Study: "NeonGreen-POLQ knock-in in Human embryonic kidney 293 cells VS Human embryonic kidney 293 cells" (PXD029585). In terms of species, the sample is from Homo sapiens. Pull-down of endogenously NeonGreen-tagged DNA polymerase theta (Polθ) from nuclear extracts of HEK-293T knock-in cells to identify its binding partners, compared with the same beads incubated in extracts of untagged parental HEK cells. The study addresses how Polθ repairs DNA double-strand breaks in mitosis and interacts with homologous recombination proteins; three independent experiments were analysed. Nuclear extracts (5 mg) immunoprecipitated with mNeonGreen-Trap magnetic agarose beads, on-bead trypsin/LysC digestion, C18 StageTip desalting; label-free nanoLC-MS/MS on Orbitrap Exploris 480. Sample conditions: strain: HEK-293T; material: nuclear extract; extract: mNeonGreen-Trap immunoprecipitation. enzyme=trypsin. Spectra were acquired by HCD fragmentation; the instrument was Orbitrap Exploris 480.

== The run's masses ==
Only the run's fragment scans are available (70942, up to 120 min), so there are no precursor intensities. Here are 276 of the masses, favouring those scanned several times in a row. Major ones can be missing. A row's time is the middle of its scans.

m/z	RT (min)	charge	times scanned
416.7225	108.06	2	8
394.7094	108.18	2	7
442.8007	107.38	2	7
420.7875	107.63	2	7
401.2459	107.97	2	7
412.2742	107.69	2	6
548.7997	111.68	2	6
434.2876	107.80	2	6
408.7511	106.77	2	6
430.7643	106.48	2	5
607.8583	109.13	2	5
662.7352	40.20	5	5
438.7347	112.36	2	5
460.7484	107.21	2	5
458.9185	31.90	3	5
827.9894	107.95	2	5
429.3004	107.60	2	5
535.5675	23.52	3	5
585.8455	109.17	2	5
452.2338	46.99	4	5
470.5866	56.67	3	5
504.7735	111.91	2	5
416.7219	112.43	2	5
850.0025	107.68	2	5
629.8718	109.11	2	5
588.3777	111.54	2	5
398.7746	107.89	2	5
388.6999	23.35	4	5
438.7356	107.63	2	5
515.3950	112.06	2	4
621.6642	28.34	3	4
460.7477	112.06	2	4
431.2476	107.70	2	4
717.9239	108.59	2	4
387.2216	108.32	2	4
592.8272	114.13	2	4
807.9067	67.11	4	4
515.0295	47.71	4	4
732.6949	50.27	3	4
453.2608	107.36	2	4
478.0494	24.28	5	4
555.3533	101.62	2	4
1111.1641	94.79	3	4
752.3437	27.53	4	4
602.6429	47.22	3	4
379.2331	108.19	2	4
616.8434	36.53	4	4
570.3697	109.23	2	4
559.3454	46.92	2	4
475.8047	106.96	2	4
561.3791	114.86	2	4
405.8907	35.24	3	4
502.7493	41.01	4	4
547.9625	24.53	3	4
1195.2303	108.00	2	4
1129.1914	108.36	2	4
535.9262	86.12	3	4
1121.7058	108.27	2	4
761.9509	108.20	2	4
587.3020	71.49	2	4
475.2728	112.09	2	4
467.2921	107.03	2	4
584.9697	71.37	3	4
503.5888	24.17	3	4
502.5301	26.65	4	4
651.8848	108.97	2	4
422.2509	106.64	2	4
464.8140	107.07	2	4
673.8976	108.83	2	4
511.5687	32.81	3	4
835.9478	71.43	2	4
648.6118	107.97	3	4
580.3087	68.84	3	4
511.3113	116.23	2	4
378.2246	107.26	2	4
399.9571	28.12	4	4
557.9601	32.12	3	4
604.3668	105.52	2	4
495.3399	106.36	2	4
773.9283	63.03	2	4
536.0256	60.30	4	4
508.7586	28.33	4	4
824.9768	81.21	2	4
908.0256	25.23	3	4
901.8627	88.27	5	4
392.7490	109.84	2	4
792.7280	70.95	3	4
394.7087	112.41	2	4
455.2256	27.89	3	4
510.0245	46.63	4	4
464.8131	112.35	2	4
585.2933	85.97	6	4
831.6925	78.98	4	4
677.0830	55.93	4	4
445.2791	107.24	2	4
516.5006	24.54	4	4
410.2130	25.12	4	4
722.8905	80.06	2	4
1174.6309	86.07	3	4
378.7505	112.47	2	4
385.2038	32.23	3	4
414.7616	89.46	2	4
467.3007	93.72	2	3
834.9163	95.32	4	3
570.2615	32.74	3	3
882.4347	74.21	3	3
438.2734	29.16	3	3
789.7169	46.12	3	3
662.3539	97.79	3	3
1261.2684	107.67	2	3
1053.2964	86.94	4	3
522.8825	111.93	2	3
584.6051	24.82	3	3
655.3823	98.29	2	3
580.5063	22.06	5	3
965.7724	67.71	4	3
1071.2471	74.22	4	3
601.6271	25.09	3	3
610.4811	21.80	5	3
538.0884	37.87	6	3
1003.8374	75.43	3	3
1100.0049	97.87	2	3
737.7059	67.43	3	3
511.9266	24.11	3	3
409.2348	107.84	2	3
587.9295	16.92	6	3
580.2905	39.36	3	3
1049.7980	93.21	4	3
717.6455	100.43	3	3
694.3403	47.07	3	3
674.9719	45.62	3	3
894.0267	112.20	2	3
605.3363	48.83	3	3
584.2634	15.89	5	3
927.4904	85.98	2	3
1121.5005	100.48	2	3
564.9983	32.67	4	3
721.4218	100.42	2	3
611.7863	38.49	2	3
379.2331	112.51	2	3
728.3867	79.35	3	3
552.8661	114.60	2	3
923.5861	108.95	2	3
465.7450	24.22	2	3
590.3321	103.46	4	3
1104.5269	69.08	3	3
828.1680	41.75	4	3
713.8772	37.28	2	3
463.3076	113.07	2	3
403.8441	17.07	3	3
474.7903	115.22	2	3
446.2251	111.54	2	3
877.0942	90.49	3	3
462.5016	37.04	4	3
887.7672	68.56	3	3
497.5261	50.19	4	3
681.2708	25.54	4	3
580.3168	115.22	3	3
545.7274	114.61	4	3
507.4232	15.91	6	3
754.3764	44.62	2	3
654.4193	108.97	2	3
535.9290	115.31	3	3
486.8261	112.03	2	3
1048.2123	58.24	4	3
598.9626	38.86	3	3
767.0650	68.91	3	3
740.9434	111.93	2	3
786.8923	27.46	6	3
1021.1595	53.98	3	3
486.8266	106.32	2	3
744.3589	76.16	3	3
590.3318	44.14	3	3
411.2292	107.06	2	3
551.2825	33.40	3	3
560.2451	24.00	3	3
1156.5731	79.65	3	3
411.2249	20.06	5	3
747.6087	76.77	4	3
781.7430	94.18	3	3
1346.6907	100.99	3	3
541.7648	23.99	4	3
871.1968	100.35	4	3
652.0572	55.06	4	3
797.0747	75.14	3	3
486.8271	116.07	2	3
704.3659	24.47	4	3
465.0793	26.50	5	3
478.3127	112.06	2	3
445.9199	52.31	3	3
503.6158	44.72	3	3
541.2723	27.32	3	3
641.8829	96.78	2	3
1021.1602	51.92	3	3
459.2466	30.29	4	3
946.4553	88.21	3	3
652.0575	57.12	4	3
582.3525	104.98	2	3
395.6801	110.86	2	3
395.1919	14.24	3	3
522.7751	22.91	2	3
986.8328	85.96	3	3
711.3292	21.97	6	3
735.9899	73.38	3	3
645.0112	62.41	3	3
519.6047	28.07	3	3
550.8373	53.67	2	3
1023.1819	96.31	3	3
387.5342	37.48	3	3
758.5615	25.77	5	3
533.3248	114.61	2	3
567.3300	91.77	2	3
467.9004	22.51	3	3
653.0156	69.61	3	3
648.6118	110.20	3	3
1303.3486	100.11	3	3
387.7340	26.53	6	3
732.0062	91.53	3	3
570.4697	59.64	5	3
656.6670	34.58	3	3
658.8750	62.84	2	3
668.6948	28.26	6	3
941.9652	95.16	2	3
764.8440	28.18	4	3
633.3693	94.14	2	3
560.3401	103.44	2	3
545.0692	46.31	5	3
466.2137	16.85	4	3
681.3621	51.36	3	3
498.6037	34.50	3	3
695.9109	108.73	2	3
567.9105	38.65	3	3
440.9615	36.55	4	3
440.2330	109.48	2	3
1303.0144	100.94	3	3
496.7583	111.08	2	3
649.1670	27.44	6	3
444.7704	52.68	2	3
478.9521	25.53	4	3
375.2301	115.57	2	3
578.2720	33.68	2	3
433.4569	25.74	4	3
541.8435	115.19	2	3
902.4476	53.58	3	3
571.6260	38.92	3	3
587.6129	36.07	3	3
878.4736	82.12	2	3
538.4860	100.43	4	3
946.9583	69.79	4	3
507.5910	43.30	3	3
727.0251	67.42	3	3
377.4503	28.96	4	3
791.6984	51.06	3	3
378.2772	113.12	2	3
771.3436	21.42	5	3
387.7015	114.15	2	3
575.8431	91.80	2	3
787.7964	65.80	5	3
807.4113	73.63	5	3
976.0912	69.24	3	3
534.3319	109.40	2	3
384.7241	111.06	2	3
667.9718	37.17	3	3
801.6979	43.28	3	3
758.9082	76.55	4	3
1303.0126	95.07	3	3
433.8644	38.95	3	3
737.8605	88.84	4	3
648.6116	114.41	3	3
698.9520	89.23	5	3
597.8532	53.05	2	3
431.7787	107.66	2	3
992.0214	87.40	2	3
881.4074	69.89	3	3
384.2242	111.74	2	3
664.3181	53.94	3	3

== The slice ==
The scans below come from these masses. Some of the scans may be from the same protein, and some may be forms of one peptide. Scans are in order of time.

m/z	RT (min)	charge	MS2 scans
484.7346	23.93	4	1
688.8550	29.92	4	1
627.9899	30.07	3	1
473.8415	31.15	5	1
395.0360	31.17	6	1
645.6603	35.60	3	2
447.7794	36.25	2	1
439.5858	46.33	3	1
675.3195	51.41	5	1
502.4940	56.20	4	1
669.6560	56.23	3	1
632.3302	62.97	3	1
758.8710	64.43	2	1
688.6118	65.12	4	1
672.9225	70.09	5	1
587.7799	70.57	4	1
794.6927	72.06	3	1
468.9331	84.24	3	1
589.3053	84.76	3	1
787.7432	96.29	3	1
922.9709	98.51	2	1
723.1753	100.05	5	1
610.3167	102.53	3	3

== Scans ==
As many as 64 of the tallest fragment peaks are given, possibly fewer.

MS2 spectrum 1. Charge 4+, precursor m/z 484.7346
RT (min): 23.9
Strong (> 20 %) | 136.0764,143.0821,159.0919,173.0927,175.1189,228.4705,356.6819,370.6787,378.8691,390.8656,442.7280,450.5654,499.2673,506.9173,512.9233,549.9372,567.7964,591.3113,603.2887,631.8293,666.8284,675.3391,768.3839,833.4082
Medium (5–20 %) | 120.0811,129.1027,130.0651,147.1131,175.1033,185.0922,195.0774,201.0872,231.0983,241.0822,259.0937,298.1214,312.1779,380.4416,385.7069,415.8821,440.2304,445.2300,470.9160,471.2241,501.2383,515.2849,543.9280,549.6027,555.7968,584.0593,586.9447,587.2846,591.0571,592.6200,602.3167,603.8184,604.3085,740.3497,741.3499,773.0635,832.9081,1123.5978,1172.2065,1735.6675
Proposed peptide: AAEEWSQHINGASHSRR
Confidence: high, 99%
Ions assigned: 567.7964 = y10^2 | 159.0919 = immonium W | 675.3391 = y12^2 | 499.2673 = y9^2 | 175.1189 = y1 | 143.0821 = b2 | 768.3839 = y13^2 | 442.7280 = y8^2 | 378.8691 = y10^3 | 450.5654 = y12^3 | 631.8293 = y11^2 | 666.8284 = y12-17^2 | 833.4082 = y14^2 M+1 | 173.0927 = internal-AE-28 | 385.7069 = y7^2 | 231.0983 = internal-EE-28 | 832.9081 = y14^2 | 201.0872 = internal-AE | 259.0937 = internal-EE | 241.0822 = internal-EE-18

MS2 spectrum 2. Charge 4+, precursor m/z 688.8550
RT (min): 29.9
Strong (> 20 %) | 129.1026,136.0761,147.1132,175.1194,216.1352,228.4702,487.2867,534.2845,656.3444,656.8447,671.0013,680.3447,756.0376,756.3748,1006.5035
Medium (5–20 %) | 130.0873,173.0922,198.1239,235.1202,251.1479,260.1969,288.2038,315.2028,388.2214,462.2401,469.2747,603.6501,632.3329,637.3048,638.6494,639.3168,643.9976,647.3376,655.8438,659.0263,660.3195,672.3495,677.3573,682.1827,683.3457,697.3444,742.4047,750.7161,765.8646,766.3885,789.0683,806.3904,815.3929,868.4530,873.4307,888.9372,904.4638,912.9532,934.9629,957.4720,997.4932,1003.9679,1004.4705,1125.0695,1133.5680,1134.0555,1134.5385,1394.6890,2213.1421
Proposed peptide: ATSKVPSAPHFVHPNDHANREAELK
Confidence: high, 99%
Ions assigned: 129.1026 = y1-18 | 756.3748 = y20^3 M+1 | 756.0376 = y20^3 | 147.1132 = y1 | 487.2867 = b5 | 534.2845 = y9^2 | 671.0013 = y17^3 | 260.1969 = y2 | 888.9372 = y15^2 | 469.2747 = b5-18 | 789.0683 = y21^3 | 957.4720 = y16^2 | 697.3444 = y12^2 | 1133.5680 = y20^2 | 997.4932 = y17-17^2 | 315.2028 = internal-SKV | 173.0922 = b2 | 742.4047 = b8 | 130.0873 = y1-17 | 638.6494 = y16^3 | 806.3904 = y14-18^2 | 388.2214 = b4 | 765.8646 = y13^2 | 637.3048 = internal-PSAPHF

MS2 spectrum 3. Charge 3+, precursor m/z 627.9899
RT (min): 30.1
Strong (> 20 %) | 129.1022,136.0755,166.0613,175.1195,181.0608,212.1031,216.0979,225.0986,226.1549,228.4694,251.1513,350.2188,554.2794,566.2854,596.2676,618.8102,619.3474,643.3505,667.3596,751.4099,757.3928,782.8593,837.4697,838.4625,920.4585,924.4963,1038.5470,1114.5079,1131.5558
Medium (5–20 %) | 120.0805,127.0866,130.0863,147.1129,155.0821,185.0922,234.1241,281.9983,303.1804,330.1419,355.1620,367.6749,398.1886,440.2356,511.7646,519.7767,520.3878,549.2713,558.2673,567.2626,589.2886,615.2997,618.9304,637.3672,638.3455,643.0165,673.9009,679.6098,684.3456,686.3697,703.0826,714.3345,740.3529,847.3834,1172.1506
Proposed peptide: IHVSTVNPNYNGGEPKR
Confidence: high, 99%
Ions assigned: 251.1513 = b2 | 136.0755 = immonium Y | 757.3928 = y7 | 175.1195 = y1 | 554.2794 = b10-18^2 | 1131.5558 = y10 | 643.3505 = y6 | 751.4099 = b7 | 350.2188 = b3 | 566.2854 = y10^2 | 920.4585 = y8 | 637.3672 = b6

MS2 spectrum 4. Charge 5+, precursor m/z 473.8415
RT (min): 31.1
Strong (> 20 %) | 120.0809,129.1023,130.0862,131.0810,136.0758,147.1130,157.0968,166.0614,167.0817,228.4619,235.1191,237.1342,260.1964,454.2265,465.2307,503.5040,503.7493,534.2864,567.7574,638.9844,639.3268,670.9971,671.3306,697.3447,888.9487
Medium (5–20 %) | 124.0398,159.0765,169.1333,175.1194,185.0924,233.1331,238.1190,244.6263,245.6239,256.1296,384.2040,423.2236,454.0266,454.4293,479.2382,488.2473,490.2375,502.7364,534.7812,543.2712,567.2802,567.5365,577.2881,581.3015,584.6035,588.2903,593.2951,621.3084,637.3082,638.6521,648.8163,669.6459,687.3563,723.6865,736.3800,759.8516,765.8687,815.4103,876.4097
Compared with scan 2, this peptide measures about 387.22 Da lighter. Recurring here: scan 2's y1, y2, y9^2, y12^2, y13^2, y16^3 and y17^3.
Proposed peptide: VPSAPHFVHPNDHANREAELK
Confidence: high, 99%
Ions assigned: 129.1023 = y1-18 | 697.3447 = y12^2 | 120.0809 = immonium F | 147.1130 = y1 | 465.2307 = y12^3 | 130.0862 = y1-17 | 671.3306 = y17^3 M+1 | 260.1964 = y2 | 534.2864 = y9^2 | 638.9844 = y16^3 M+1 | 454.2265 = y20^5 M+1 | 670.9971 = y17^3 | 888.9487 = b16^2 | 238.1190 = internal-PSA-18 | 454.0266 = y20^5 | 638.6521 = y16^3 | 648.8163 = y11^2 | 815.4103 = y14^2 | 384.2040 = internal-HFV | 765.8687 = y13^2 | 256.1296 = internal-PSA | 637.3082 = internal-PSAPHF | 723.6865 = y19^3 | 736.3800 = b7 | 479.2382 = b13^3 | 490.2375 = internal-PSAPH | 169.1333 = a2 | 454.4293 = y20^5 M+2

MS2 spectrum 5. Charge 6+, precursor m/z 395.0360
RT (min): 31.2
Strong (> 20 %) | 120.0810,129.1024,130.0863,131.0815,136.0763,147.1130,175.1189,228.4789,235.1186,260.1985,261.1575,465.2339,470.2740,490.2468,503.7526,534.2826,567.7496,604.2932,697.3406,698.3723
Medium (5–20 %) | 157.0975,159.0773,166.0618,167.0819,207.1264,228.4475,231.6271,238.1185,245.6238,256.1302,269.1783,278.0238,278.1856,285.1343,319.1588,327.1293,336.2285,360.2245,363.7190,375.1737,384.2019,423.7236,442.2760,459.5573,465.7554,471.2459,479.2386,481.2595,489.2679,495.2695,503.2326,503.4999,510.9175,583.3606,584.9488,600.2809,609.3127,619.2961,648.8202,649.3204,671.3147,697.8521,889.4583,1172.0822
The same neutral mass as scan 4, in a different charge state and at about the same time. Recurring here: scan 4's b13^3, y1, y2, y9^2, y11^2, y12^2 and y12^3.
Proposed peptide: VPSAPHFVHPNDHANREAELK
Confidence: fairly high, 90%
Ions assigned: 129.1024 = y1-18 | 130.0863 = y1-17 | 147.1130 = y1 | 120.0810 = immonium F | 465.2339 = y12^3 | 260.1985 = y2 | 697.3406 = y12^2 | 534.2826 = y9^2 | 256.1302 = internal-PSA | 384.2019 = internal-HFV | 649.3204 = y11^2 M+1 | 648.8202 = y11^2 | 327.1293 = internal-PND | 510.9175 = y13^3 | 479.2386 = b13^3 | 481.2595 = internal-PHFV | 465.7554 = y8^2 | 238.1185 = internal-PSA-18

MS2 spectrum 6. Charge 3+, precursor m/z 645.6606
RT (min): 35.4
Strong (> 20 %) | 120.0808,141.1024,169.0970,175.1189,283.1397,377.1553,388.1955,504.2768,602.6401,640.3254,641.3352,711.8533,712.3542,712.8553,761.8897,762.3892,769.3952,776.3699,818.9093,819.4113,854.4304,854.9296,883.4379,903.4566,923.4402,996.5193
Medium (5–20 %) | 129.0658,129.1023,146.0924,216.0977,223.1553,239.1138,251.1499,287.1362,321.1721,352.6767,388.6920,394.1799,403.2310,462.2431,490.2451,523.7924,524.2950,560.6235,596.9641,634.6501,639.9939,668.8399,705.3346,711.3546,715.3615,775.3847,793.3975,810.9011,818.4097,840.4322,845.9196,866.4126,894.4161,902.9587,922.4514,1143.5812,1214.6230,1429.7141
Proposed peptide: NIM[+15.9949]GYIASLHELATTER
Confidence: fairly high, 90%
Ions assigned: 819.4113 = y7 | 175.1189 = y1 | 854.4304 = y15^2 | 866.4126 = b8 | 715.3615 = b13^2 | 1429.7141 = b13 | 639.9939 = parent-17^3 | 845.9196 = y15-17^2 | 287.1362 = y2-17

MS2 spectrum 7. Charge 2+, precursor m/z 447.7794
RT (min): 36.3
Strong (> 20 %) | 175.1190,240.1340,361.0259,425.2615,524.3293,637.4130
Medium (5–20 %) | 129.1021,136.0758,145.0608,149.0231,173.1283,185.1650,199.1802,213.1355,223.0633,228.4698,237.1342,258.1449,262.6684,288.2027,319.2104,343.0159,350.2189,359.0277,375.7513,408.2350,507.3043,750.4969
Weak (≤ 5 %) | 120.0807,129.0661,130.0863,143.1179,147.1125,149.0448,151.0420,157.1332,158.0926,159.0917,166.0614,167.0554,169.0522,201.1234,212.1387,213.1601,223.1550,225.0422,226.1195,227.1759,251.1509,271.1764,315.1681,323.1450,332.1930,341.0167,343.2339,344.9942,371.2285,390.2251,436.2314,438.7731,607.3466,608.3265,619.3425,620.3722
Proposed peptide: GSLIVHIR
Confidence: high, 99%
Ions assigned: 524.3293 = y4 | 637.4130 = y5 | 240.1340 = b3-18 | 425.2615 = y3 | 175.1190 = y1 | 258.1449 = b3 | 750.4969 = y6 | 173.1283 = internal-SL-28 | 288.2027 = y2 | 199.1802 = internal-LI-28 | 262.6684 = y4^2 | 319.2104 = y5^2 | 408.2350 = y3-17 | 350.2189 = internal-IVH | 237.1342 = internal-VH | 507.3043 = y4-17 | 185.1650 = internal-IV-28 | 145.0608 = b2 | 375.7513 = y6^2 | 251.1509 = internal-HI | 227.1759 = internal-LI | 201.1234 = internal-SL | 371.2285 = b4 | 343.2339 = a4 | 271.1764 = y2-17 | 223.1550 = internal-HI-28 | 158.0926 = y1-17 | 213.1601 = internal-IV | 438.7731 = parent-18^2
Probable co-eluting peptide: QGHIVAISSIQGK (3+), giving 147.1125 = y1 | 323.1450 = b3 | 332.1930 = y3 | 436.2314 = b4 | 619.3425 = y6

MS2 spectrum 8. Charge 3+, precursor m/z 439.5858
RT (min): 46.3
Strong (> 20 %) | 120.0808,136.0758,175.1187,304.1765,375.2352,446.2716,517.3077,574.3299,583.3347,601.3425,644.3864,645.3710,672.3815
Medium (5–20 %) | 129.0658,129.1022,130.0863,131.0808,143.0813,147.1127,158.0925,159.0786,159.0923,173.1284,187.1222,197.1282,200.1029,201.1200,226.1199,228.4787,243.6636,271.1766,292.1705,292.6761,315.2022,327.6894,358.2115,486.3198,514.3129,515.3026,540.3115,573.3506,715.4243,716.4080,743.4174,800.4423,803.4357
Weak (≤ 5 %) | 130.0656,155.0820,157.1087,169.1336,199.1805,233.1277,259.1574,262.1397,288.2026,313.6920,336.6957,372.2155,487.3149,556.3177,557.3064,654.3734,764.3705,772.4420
Proposed peptide: no peptide assigned

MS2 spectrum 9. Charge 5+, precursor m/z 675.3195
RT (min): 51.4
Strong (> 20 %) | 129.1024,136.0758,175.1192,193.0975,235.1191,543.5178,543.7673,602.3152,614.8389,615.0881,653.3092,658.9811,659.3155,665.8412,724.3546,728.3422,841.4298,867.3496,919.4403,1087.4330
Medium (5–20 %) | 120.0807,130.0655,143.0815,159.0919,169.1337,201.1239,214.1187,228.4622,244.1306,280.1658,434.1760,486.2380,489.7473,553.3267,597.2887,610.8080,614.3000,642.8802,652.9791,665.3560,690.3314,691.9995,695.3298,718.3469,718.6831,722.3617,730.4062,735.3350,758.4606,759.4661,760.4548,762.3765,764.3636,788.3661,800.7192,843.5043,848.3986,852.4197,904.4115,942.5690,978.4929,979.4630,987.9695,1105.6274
Proposed peptide: GYPHLCSICDLPVHSNKEWSQHINGASHSR
Confidence: fairly high, 90%
Ions assigned: 724.3546 = y19^3 | 728.3422 = y7 | 659.3155 = y17^3 M+1 | 193.0975 = a2 | 136.0758 = immonium Y | 658.9811 = y17^3 | 841.4298 = y8 | 919.4403 = y16^2 | 175.1192 = y1 | 614.3000 = y6 | 690.3314 = y12^2 | 987.9695 = y17^2 | 489.7473 = y9^2 | 691.9995 = y18^3 | 486.2380 = y4 | 979.4630 = y17-17^2 | 978.4929 = y9 | 159.0919 = immonium W | 597.2887 = y11^2

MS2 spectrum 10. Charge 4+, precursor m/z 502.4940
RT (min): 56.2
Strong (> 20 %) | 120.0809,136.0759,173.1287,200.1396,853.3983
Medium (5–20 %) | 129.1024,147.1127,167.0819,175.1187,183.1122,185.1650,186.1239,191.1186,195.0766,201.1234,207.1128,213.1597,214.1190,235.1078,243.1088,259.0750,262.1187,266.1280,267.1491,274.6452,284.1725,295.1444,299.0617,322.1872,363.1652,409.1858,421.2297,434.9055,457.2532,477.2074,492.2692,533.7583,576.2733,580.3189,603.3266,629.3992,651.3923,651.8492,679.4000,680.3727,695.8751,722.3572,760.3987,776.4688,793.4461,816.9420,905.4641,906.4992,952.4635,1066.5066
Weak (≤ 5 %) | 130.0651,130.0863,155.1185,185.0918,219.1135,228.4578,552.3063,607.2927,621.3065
Proposed peptide: YAQNVAFFNVMTEAHHK
Confidence: high, 99%
Ions assigned: 120.0809 = immonium F | 853.3983 = y7 | 136.0759 = immonium Y | 722.3572 = y6 | 129.1024 = y1-18 | 477.2074 = b4 | 186.1239 = internal-NV-28 | 262.1187 = internal-FN | 267.1491 = y2-17 | 576.2733 = b5 | 284.1725 = y2 | 1066.5066 = y9 | 952.4635 = y8 | 363.1652 = b3 | 214.1190 = internal-NV | 409.1858 = internal-FFN | 147.1127 = y1 | 295.1444 = internal-FF | 243.1088 = internal-QN | 191.1186 = internal-AF-28 | 421.2297 = y3 | 235.1078 = b2 | 492.2692 = y4 | 207.1128 = a2 | 533.7583 = y9^2 | 607.2927 = y10^2 | 130.0863 = y1-17 | 219.1135 = internal-AF | 621.3065 = y5

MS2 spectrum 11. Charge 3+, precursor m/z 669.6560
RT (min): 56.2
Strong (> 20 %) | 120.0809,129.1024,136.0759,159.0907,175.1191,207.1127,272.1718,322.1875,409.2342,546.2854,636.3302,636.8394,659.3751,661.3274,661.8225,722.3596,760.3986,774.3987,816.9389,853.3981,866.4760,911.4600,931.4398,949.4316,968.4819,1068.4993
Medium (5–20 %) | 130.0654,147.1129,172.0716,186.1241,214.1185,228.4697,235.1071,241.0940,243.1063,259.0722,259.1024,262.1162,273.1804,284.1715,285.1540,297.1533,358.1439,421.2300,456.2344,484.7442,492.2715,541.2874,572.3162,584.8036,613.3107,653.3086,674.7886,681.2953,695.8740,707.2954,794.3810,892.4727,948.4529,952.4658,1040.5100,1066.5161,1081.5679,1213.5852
The same neutral mass as scan 10, in a different charge state and at about the same time. Recurring here: that scan's y1, y2, y3, y4, y6, y7, y8 and y9.
Proposed peptide: YAQNVAFFNVMTEAHHK
Confidence: high, 99%
Ions assigned: 136.0759 = immonium Y | 120.0809 = immonium F | 129.1024 = y1-18 | 853.3981 = y7 | 207.1127 = a2 | 722.3596 = y6 | 794.3810 = b7 | 1066.5161 = y9 | 284.1715 = y2 | 235.1071 = b2 | 1213.5852 = y10 | 147.1129 = y1 | 952.4658 = y8 | 421.2300 = y3 | 285.1540 = internal-NVA | 492.2715 = y4

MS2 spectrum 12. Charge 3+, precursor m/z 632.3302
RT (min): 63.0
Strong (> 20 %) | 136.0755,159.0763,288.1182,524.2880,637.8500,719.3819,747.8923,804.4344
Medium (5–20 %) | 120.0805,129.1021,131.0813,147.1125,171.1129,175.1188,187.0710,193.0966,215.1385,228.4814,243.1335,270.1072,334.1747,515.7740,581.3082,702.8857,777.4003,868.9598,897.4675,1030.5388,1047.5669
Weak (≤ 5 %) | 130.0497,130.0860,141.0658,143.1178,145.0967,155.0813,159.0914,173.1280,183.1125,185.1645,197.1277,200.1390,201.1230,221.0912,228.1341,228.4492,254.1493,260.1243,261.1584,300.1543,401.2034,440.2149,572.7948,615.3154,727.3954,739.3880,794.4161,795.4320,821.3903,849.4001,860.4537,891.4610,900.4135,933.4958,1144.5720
Proposed peptide: TGELGYLNPGVFTQSRR
Confidence: high, 99%
Ions assigned: 747.8923 = y13^2 | 804.4344 = y14^2 | 159.0763 = b2 | 288.1182 = b3 | 136.0755 = immonium Y | 637.8500 = y11^2 | 719.3819 = y12^2 | 524.2880 = y9^2 | 175.1188 = y1 | 581.3082 = y10^2 | 120.0805 = immonium F | 131.0813 = a2 | 1030.5388 = y9-17 | 187.0710 = internal-GE | 868.9598 = y15^2 | 897.4675 = y16^2 | 215.1385 = internal-EL-28 | 1047.5669 = y9 | 515.7740 = y9-17^2 | 270.1072 = b3-18 | 334.1747 = internal-LGY | 193.0966 = internal-GY-28 | 777.4003 = y6-17 | 171.1129 = internal-LG | 243.1335 = internal-EL | 228.1341 = internal-LN | 260.1243 = a3 | 572.7948 = y10-17^2 | 221.0912 = internal-GY | 141.0658 = b2-18 | 300.1543 = internal-GEL | 795.4320 = y14-18^2 | 143.1178 = internal-LG-28 | 401.2034 = b4 | 254.1493 = internal-PGV | 200.1390 = internal-LN-28 | 155.0813 = internal-PG | 933.4958 = y8-17 | 440.2149 = b5-18

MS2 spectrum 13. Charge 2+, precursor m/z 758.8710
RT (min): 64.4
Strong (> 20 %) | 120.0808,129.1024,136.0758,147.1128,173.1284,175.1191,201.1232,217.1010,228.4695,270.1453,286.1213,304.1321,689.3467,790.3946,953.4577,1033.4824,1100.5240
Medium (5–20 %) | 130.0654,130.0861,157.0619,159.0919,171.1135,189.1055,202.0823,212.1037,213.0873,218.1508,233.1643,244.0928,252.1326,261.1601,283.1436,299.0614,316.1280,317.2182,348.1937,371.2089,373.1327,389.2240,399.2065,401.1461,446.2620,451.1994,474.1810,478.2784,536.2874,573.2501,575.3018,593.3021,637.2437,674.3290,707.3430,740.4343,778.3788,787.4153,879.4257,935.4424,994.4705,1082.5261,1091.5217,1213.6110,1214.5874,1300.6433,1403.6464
Proposed peptide: LCSLFYTNEEVAK
Confidence: high, 99%
Ions assigned: 953.4577 = y8 | 1100.5240 = y9 | 304.1321 = b3 | 790.3946 = y7 | 120.0808 = immonium F | 136.0758 = immonium Y | 286.1213 = b3-18 | 129.1024 = y1-18 | 217.1010 = b2 | 201.1232 = y2-17 | 147.1128 = y1 | 689.3467 = y6 | 189.1055 = a2 | 1300.6433 = y11 | 218.1508 = y2 | 399.2065 = b4-18 | 446.2620 = y4 | 130.0861 = y1-17 | 474.1810 = internal-TNEE | 317.2182 = y3 | 233.1643 = internal-LF-28 | 1403.6464 = y12 | 261.1601 = internal-LF | 935.4424 = y8-18 | 348.1937 = internal-SLF | 373.1327 = internal-NEE | 1213.6110 = y10 | 575.3018 = y5 | 171.1135 = internal-VA | 451.1994 = internal-CSLF | 244.0928 = internal-NE

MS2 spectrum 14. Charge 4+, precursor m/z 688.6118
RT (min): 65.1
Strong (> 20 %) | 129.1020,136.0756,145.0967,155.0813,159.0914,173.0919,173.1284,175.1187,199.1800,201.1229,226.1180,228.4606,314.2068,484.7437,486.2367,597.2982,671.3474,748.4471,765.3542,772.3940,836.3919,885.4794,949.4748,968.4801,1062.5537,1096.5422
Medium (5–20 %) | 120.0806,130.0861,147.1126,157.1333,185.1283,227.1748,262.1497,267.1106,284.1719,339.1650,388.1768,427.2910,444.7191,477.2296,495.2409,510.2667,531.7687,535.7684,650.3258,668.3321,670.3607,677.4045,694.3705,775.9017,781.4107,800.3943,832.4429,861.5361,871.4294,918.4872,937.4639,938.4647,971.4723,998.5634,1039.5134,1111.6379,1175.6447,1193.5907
Proposed peptide: EHLSHGNLTVLYGGLLEHLASPEHK
Confidence: high, 99%
Ions assigned: 314.2068 = internal-LTV | 597.2982 = y5 | 129.1020 = y1-18 | 136.0756 = immonium Y | 486.2367 = b9-18^2 | 147.1126 = y1 | 775.9017 = y14^2 | 427.2910 = internal-LTVL | 694.3705 = y13^2 | 650.3258 = y6-18 | 832.4429 = y15^2 | 535.7684 = b10-18^2 | 267.1106 = b2 | 918.4872 = y8 | 388.1768 = b7^2 | 495.2409 = b9^2 | 444.7191 = b8^2 | 130.0861 = y1-17 | 971.4723 = b9-18 | 510.2667 = y4 | 668.3321 = y6 | 284.1719 = y2

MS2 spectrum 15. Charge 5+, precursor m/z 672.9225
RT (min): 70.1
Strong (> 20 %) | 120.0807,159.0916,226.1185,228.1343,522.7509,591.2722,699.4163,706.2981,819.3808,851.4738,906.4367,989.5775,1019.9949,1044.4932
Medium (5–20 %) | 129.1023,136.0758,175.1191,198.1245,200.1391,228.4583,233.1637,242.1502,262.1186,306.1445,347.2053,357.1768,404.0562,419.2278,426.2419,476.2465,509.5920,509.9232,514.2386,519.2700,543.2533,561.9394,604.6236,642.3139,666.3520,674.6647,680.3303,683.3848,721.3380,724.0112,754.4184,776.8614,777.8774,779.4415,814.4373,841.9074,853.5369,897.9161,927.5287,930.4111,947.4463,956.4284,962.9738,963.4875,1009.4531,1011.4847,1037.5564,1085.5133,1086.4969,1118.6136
Proposed peptide: RQEEFEHKEEVLQELNMFPQLDDEATR
Confidence: high, 99%
Ions assigned: 120.0807 = immonium F | 819.3808 = y7 | 706.2981 = y6 | 1044.4932 = y9 | 226.1185 = internal-PQ | 522.7509 = y9^2 | 591.2722 = y5 | 228.1343 = internal-LN | 906.4367 = b14^2 | 1019.9949 = b16^2 | 777.8774 = b12^2 | 721.3380 = b11^2 | 604.6236 = b14^3 | 680.3303 = b16^3 | 841.9074 = b13^2 | 357.1768 = internal-ELN | 514.2386 = y9-17^2 | 476.2465 = y4 | 1085.5133 = b17^2 | 962.9738 = b15^2 | 175.1191 = y1 | 724.0112 = b17^3 | 200.1391 = internal-LN-28 | 947.4463 = y8 | 930.4111 = y8-17 | 956.4284 = b7 | 347.2053 = y3 | 642.3139 = b15^3 | 1011.4847 = b16-17^2 | 242.1502 = internal-LQ | 198.1245 = internal-PQ-28 | 543.2533 = b4 | 897.9161 = b14-17^2

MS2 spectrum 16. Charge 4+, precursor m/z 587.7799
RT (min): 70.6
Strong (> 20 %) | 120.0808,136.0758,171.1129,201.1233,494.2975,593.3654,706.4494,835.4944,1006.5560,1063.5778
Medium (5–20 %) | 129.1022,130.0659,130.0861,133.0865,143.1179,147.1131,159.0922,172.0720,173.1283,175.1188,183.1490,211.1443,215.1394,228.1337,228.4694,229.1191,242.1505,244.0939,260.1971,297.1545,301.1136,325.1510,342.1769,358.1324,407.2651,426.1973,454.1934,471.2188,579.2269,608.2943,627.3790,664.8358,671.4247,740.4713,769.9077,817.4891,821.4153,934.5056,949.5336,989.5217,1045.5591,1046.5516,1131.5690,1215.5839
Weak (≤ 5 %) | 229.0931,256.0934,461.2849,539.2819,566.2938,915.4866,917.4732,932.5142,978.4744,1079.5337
Proposed peptide: AFHGWNEFDISEDEPLWKK
Confidence: fairly high, 90%
Ions assigned: 120.0808 = immonium F | 147.1131 = y1 | 129.1022 = y1-18 | 130.0861 = y1-17 | 159.0922 = immonium W | 1131.5690 = y9 | 671.4247 = y5 | 915.4866 = y7 | 461.2849 = y3 | 566.2938 = y9^2

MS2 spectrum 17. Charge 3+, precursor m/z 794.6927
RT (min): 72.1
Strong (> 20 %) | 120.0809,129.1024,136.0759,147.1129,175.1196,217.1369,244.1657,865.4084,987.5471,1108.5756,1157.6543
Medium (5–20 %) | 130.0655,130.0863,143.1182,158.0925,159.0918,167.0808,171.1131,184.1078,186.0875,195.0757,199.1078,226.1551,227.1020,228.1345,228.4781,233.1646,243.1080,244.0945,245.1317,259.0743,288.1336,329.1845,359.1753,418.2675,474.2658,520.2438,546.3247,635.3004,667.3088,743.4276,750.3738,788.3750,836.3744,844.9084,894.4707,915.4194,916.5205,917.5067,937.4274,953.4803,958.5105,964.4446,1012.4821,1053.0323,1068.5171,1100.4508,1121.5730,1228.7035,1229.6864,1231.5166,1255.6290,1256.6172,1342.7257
Proposed peptide: QM[+15.9949]FGNADMNTFPTFKFEDPK picked at isotope +1
Confidence: medium, 80%
Competing matches: QMFGNADM[+15.9949]NTFPTFKFEDPK picked at isotope +1 [very low, 10%]
These differ only in where the modification sits.
Ions assigned (first sequence): 120.0809 = immonium F | 244.1657 = y2 | 129.1024 = y1-18 | 1108.5756 = y9 | 147.1129 = y1 | 130.0863 = y1-17 | 259.0743 = b2-17 | 226.1551 = y2-18 | 243.1080 = internal-GNA | 1255.6290 = y10 | 520.2438 = internal-KFED | 635.3004 = y5

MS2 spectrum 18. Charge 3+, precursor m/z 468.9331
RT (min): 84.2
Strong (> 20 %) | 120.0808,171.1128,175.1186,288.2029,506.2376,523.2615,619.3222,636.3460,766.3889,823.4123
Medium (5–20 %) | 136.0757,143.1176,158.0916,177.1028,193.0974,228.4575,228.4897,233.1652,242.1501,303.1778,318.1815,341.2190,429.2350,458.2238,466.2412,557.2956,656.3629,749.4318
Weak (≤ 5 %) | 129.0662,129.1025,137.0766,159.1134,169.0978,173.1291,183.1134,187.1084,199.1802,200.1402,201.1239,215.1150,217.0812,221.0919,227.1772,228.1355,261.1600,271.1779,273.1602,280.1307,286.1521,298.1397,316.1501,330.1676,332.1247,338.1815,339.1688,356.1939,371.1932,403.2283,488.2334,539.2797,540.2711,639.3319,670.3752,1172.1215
Proposed peptide: VSELQVLLGYAGR
Confidence: high, 99%
Ions assigned: 523.2615 = y5 | 636.3460 = y6 | 619.3222 = y6-17 | 506.2376 = y5-17 | 175.1186 = y1 | 136.0757 = immonium Y | 557.2956 = b5 | 749.4318 = y7 | 303.1778 = y3 | 466.2412 = y4 | 656.3629 = b6 | 458.2238 = internal-SELQ | 429.2350 = b4 | 341.2190 = internal-LQV | 158.0916 = y1-17 | 539.2797 = b5-18 | 159.1134 = a2 | 286.1521 = y3-17 | 187.1084 = b2 | 298.1397 = b3-18 | 316.1501 = b3 | 371.1932 = internal-ELQ | 215.1150 = y2-17 | 169.0978 = b2-18 | 639.3319 = b6-17 | 540.2711 = b5-17 | 330.1676 = internal-SEL

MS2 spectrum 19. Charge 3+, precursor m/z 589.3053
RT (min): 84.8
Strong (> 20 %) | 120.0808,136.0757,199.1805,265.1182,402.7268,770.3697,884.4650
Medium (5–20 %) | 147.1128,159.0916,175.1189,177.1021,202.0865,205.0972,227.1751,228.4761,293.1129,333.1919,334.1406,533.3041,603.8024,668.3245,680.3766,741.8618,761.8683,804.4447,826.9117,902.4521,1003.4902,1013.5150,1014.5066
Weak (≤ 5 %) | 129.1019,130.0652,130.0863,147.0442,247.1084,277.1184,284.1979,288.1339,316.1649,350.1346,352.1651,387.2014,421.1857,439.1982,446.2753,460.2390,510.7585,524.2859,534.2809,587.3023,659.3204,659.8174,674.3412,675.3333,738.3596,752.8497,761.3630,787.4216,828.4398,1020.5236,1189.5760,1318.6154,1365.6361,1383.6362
Proposed peptide: LLGFEWTDLSSWRR
Confidence: high, 99%
Ions assigned: 770.3697 = y12^2 | 199.1805 = a2 | 402.7268 = y6^2 | 120.0808 = immonium F | 826.9117 = y13^2 | 603.8024 = y9^2 | 159.0916 = immonium W | 668.3245 = y10^2 | 205.0972 = internal-GF | 177.1021 = internal-GF-28 | 175.1189 = y1 | 227.1751 = b2 | 1003.4902 = y8-17 | 741.8618 = y11^2 | 804.4447 = y6 | 334.1406 = internal-GFE | 761.8683 = y12-18^2 M+1 | 902.4521 = y7-17 | 674.3412 = y5-17 | 761.3630 = y12-18^2 | 510.7585 = y8^2 | 284.1979 = b3 | 1189.5760 = y9-17 | 787.4216 = y6-17 | 659.8174 = y10-17^2 | 288.1339 = internal-WT | 587.3023 = y4-17 | 460.2390 = y7^2 | 1318.6154 = y10-17 | 659.3204 = y10-18^2 | 1020.5236 = y8 | 277.1184 = internal-FE
Probable co-eluting peptide: YEGFFSLWK (2+), giving 147.1128 = y1 | 293.1129 = b2 | 333.1919 = y2 | 350.1346 = b3 | 446.2753 = y3 | 533.3041 = y4 | 680.3766 = y5 | 884.4650 = y7

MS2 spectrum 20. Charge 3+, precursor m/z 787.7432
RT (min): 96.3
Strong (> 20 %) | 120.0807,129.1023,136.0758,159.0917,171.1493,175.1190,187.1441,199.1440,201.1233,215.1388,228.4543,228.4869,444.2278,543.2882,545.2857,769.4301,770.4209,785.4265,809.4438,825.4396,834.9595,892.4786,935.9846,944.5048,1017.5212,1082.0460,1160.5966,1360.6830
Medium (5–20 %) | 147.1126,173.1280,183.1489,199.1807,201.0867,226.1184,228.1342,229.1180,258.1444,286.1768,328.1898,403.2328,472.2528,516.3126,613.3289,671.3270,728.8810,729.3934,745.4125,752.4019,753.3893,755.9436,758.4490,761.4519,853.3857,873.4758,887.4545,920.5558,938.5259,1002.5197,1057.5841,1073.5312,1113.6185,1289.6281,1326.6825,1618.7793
Proposed peptide: VVEYSDVILEVLDARDPLGCR
Confidence: high, 99%
Ions assigned: 171.1493 = a2 | 545.2857 = y5 | 175.1190 = y1 | 136.0758 = immonium Y | 1082.0460 = y19^2 | 199.1440 = b2 | 935.9846 = y17^2 | 1017.5212 = y18^2 | 785.4265 = y14^2 | 444.2278 = y8^2 | 834.9595 = y15^2 | 892.4786 = y16^2 | 1073.5312 = y19-17^2 | 728.8810 = y13^2 | 887.4545 = y8 | 328.1898 = b3

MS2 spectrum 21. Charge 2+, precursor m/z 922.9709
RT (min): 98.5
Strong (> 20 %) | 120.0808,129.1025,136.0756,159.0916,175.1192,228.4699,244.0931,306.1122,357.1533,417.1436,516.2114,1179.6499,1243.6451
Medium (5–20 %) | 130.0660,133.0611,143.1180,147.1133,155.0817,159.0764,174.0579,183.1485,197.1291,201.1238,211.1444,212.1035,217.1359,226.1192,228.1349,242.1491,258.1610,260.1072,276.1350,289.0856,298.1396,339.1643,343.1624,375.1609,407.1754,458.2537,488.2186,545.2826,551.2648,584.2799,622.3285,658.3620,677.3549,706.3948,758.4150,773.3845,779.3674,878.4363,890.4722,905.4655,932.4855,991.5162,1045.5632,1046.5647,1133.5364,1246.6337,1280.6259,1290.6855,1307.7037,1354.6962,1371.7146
Proposed peptide: TSWVQPLLM[+15.9949]DLSPWR
Confidence: high, 99%
Ions assigned: 1179.6499 = y10-64 | 159.0916 = immonium W | 1243.6451 = y10 | 357.1533 = b3-18 | 175.1192 = y1 | 375.1609 = b3 | 1307.7037 = y11-64 | 658.3620 = y5 | 1371.7146 = y11 | 1354.6962 = y11-17 | 622.3285 = y10^2 | 677.3549 = y11-18^2 | 458.2537 = y3 | 773.3845 = y6 | 545.2826 = y4 | 584.2799 = b5-18

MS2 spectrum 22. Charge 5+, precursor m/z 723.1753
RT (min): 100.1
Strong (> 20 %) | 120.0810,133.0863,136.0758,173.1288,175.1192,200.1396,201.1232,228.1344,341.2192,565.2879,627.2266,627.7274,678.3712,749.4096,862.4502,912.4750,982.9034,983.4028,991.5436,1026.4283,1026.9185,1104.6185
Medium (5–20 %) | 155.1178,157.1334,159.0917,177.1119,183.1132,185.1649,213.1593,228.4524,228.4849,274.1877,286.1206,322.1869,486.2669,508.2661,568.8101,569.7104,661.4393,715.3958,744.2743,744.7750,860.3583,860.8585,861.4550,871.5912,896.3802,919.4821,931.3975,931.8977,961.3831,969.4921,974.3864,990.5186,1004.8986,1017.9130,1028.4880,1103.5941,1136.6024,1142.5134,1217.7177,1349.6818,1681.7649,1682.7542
Proposed peptide: none found

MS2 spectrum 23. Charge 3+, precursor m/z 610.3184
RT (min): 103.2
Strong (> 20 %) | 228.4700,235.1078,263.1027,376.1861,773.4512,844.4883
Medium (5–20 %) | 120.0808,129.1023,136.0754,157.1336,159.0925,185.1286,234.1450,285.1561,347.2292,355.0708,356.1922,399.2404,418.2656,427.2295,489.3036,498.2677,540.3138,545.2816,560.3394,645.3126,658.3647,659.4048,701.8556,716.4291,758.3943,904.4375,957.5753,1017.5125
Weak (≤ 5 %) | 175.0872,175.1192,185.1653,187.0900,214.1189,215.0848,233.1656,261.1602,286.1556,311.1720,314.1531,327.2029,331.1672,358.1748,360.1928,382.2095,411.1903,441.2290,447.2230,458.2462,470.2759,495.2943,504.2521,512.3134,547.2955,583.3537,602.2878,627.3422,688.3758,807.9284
Compared with scan 21, this peptide measures about 15.99 Da lighter. Recurring here: that scan's y1, y3, y4 and y5.
Proposed peptide: TSWVQPLLMDLSPWR
Confidence: fairly high, 90%
Ions assigned: 159.0925 = immonium W | 904.4375 = y7 | 658.3647 = y5 | 545.2816 = y4 | 1017.5125 = y8 | 175.1192 = y1 | 458.2462 = y3 | 441.2290 = y3-17 | 602.2878 = b5
Probable co-eluting peptide: DFLAGGVAAAISK (2+), giving 234.1450 = y2 | 263.1027 = b2 | 347.2292 = y3 | 376.1861 = b3 | 418.2656 = y4 | 447.2230 = b4 | 489.3036 = y5 | 560.3394 = y6 | 659.4048 = y7 | 716.4291 = y8 | 773.4512 = y9 | 844.4883 = y10 | 957.5753 = y11

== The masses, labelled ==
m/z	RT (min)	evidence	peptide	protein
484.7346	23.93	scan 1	AAEEWSQHINGASHSRR	a variant or close relative of MATR3
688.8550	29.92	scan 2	ATSKVPSAPHFVHPNDHANREAELK	GNL3L
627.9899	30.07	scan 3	IHVSTVNPNYNGGEPKR	HOXC4
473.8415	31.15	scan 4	VPSAPHFVHPNDHANREAELK	GNL3L
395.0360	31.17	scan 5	VPSAPHFVHPNDHANREAELK	GNL3L
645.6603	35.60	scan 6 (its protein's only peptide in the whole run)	NIM[+15.9949]GYIASLHELATTER	ALS2 (rests on one peptide)
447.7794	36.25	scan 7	GSLIVHIR	ZNF32
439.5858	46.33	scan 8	unknown	-
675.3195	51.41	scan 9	GYPHLCSICDLPVHSNKEWSQHINGASHSR	MATR3
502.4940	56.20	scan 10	YAQNVAFFNVMTEAHHK	ZNF32
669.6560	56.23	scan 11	YAQNVAFFNVMTEAHHK	ZNF32
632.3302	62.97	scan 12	TGELGYLNPGVFTQSRR	GGCX
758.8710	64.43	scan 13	LCSLFYTNEEVAK	MATR3
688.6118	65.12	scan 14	EHLSHGNLTVLYGGLLEHLASPEHK	CENATAC
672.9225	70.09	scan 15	RQEEFEHKEEVLQELNMFPQLDDEATR	GNL3L
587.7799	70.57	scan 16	AFHGWNEFDISEDEPLWKK	ATP2C1
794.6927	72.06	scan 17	QM[+15.9949]FGNADMNTFPTFKFEDPK picked at isotope +1 (site uncertain)	ATP5PF
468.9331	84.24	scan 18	VSELQVLLGYAGR	PIAS1
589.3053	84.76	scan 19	LLGFEWTDLSSWRR	GGCX
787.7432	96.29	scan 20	VVEYSDVILEVLDARDPLGCR	GNL3L
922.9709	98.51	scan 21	TSWVQPLLM[+15.9949]DLSPWR	GGCX
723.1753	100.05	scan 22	unknown	-
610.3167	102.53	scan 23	TSWVQPLLMDLSPWR	GGCX

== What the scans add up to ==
- Scans 1, 9 and 13: 3 peptides of Matrin-3 (MATR3, P43243) or of its close relatives.
- Scans 2, 4, 5, 15 and 20: 4 peptides of Guanine nucleotide-binding protein-like 3-like protein (GNL3L, Q9NVN8). These scans cover residues 36-60, 95-121 and 131-151 of its 582 residues.
- Scans 7, 10 and 11: 2 peptides of Zinc finger protein 32 (ZNF32, P17041). These scans cover residues 16-32 and 202-209 of its 273 residues.
- Scans 12, 19, 21 and 23: 3 peptides of Vitamin K-dependent gamma-carboxylase (GGCX, P38435). These scans cover residues 37-50, 420-436 and 499-513 of its 758 residues.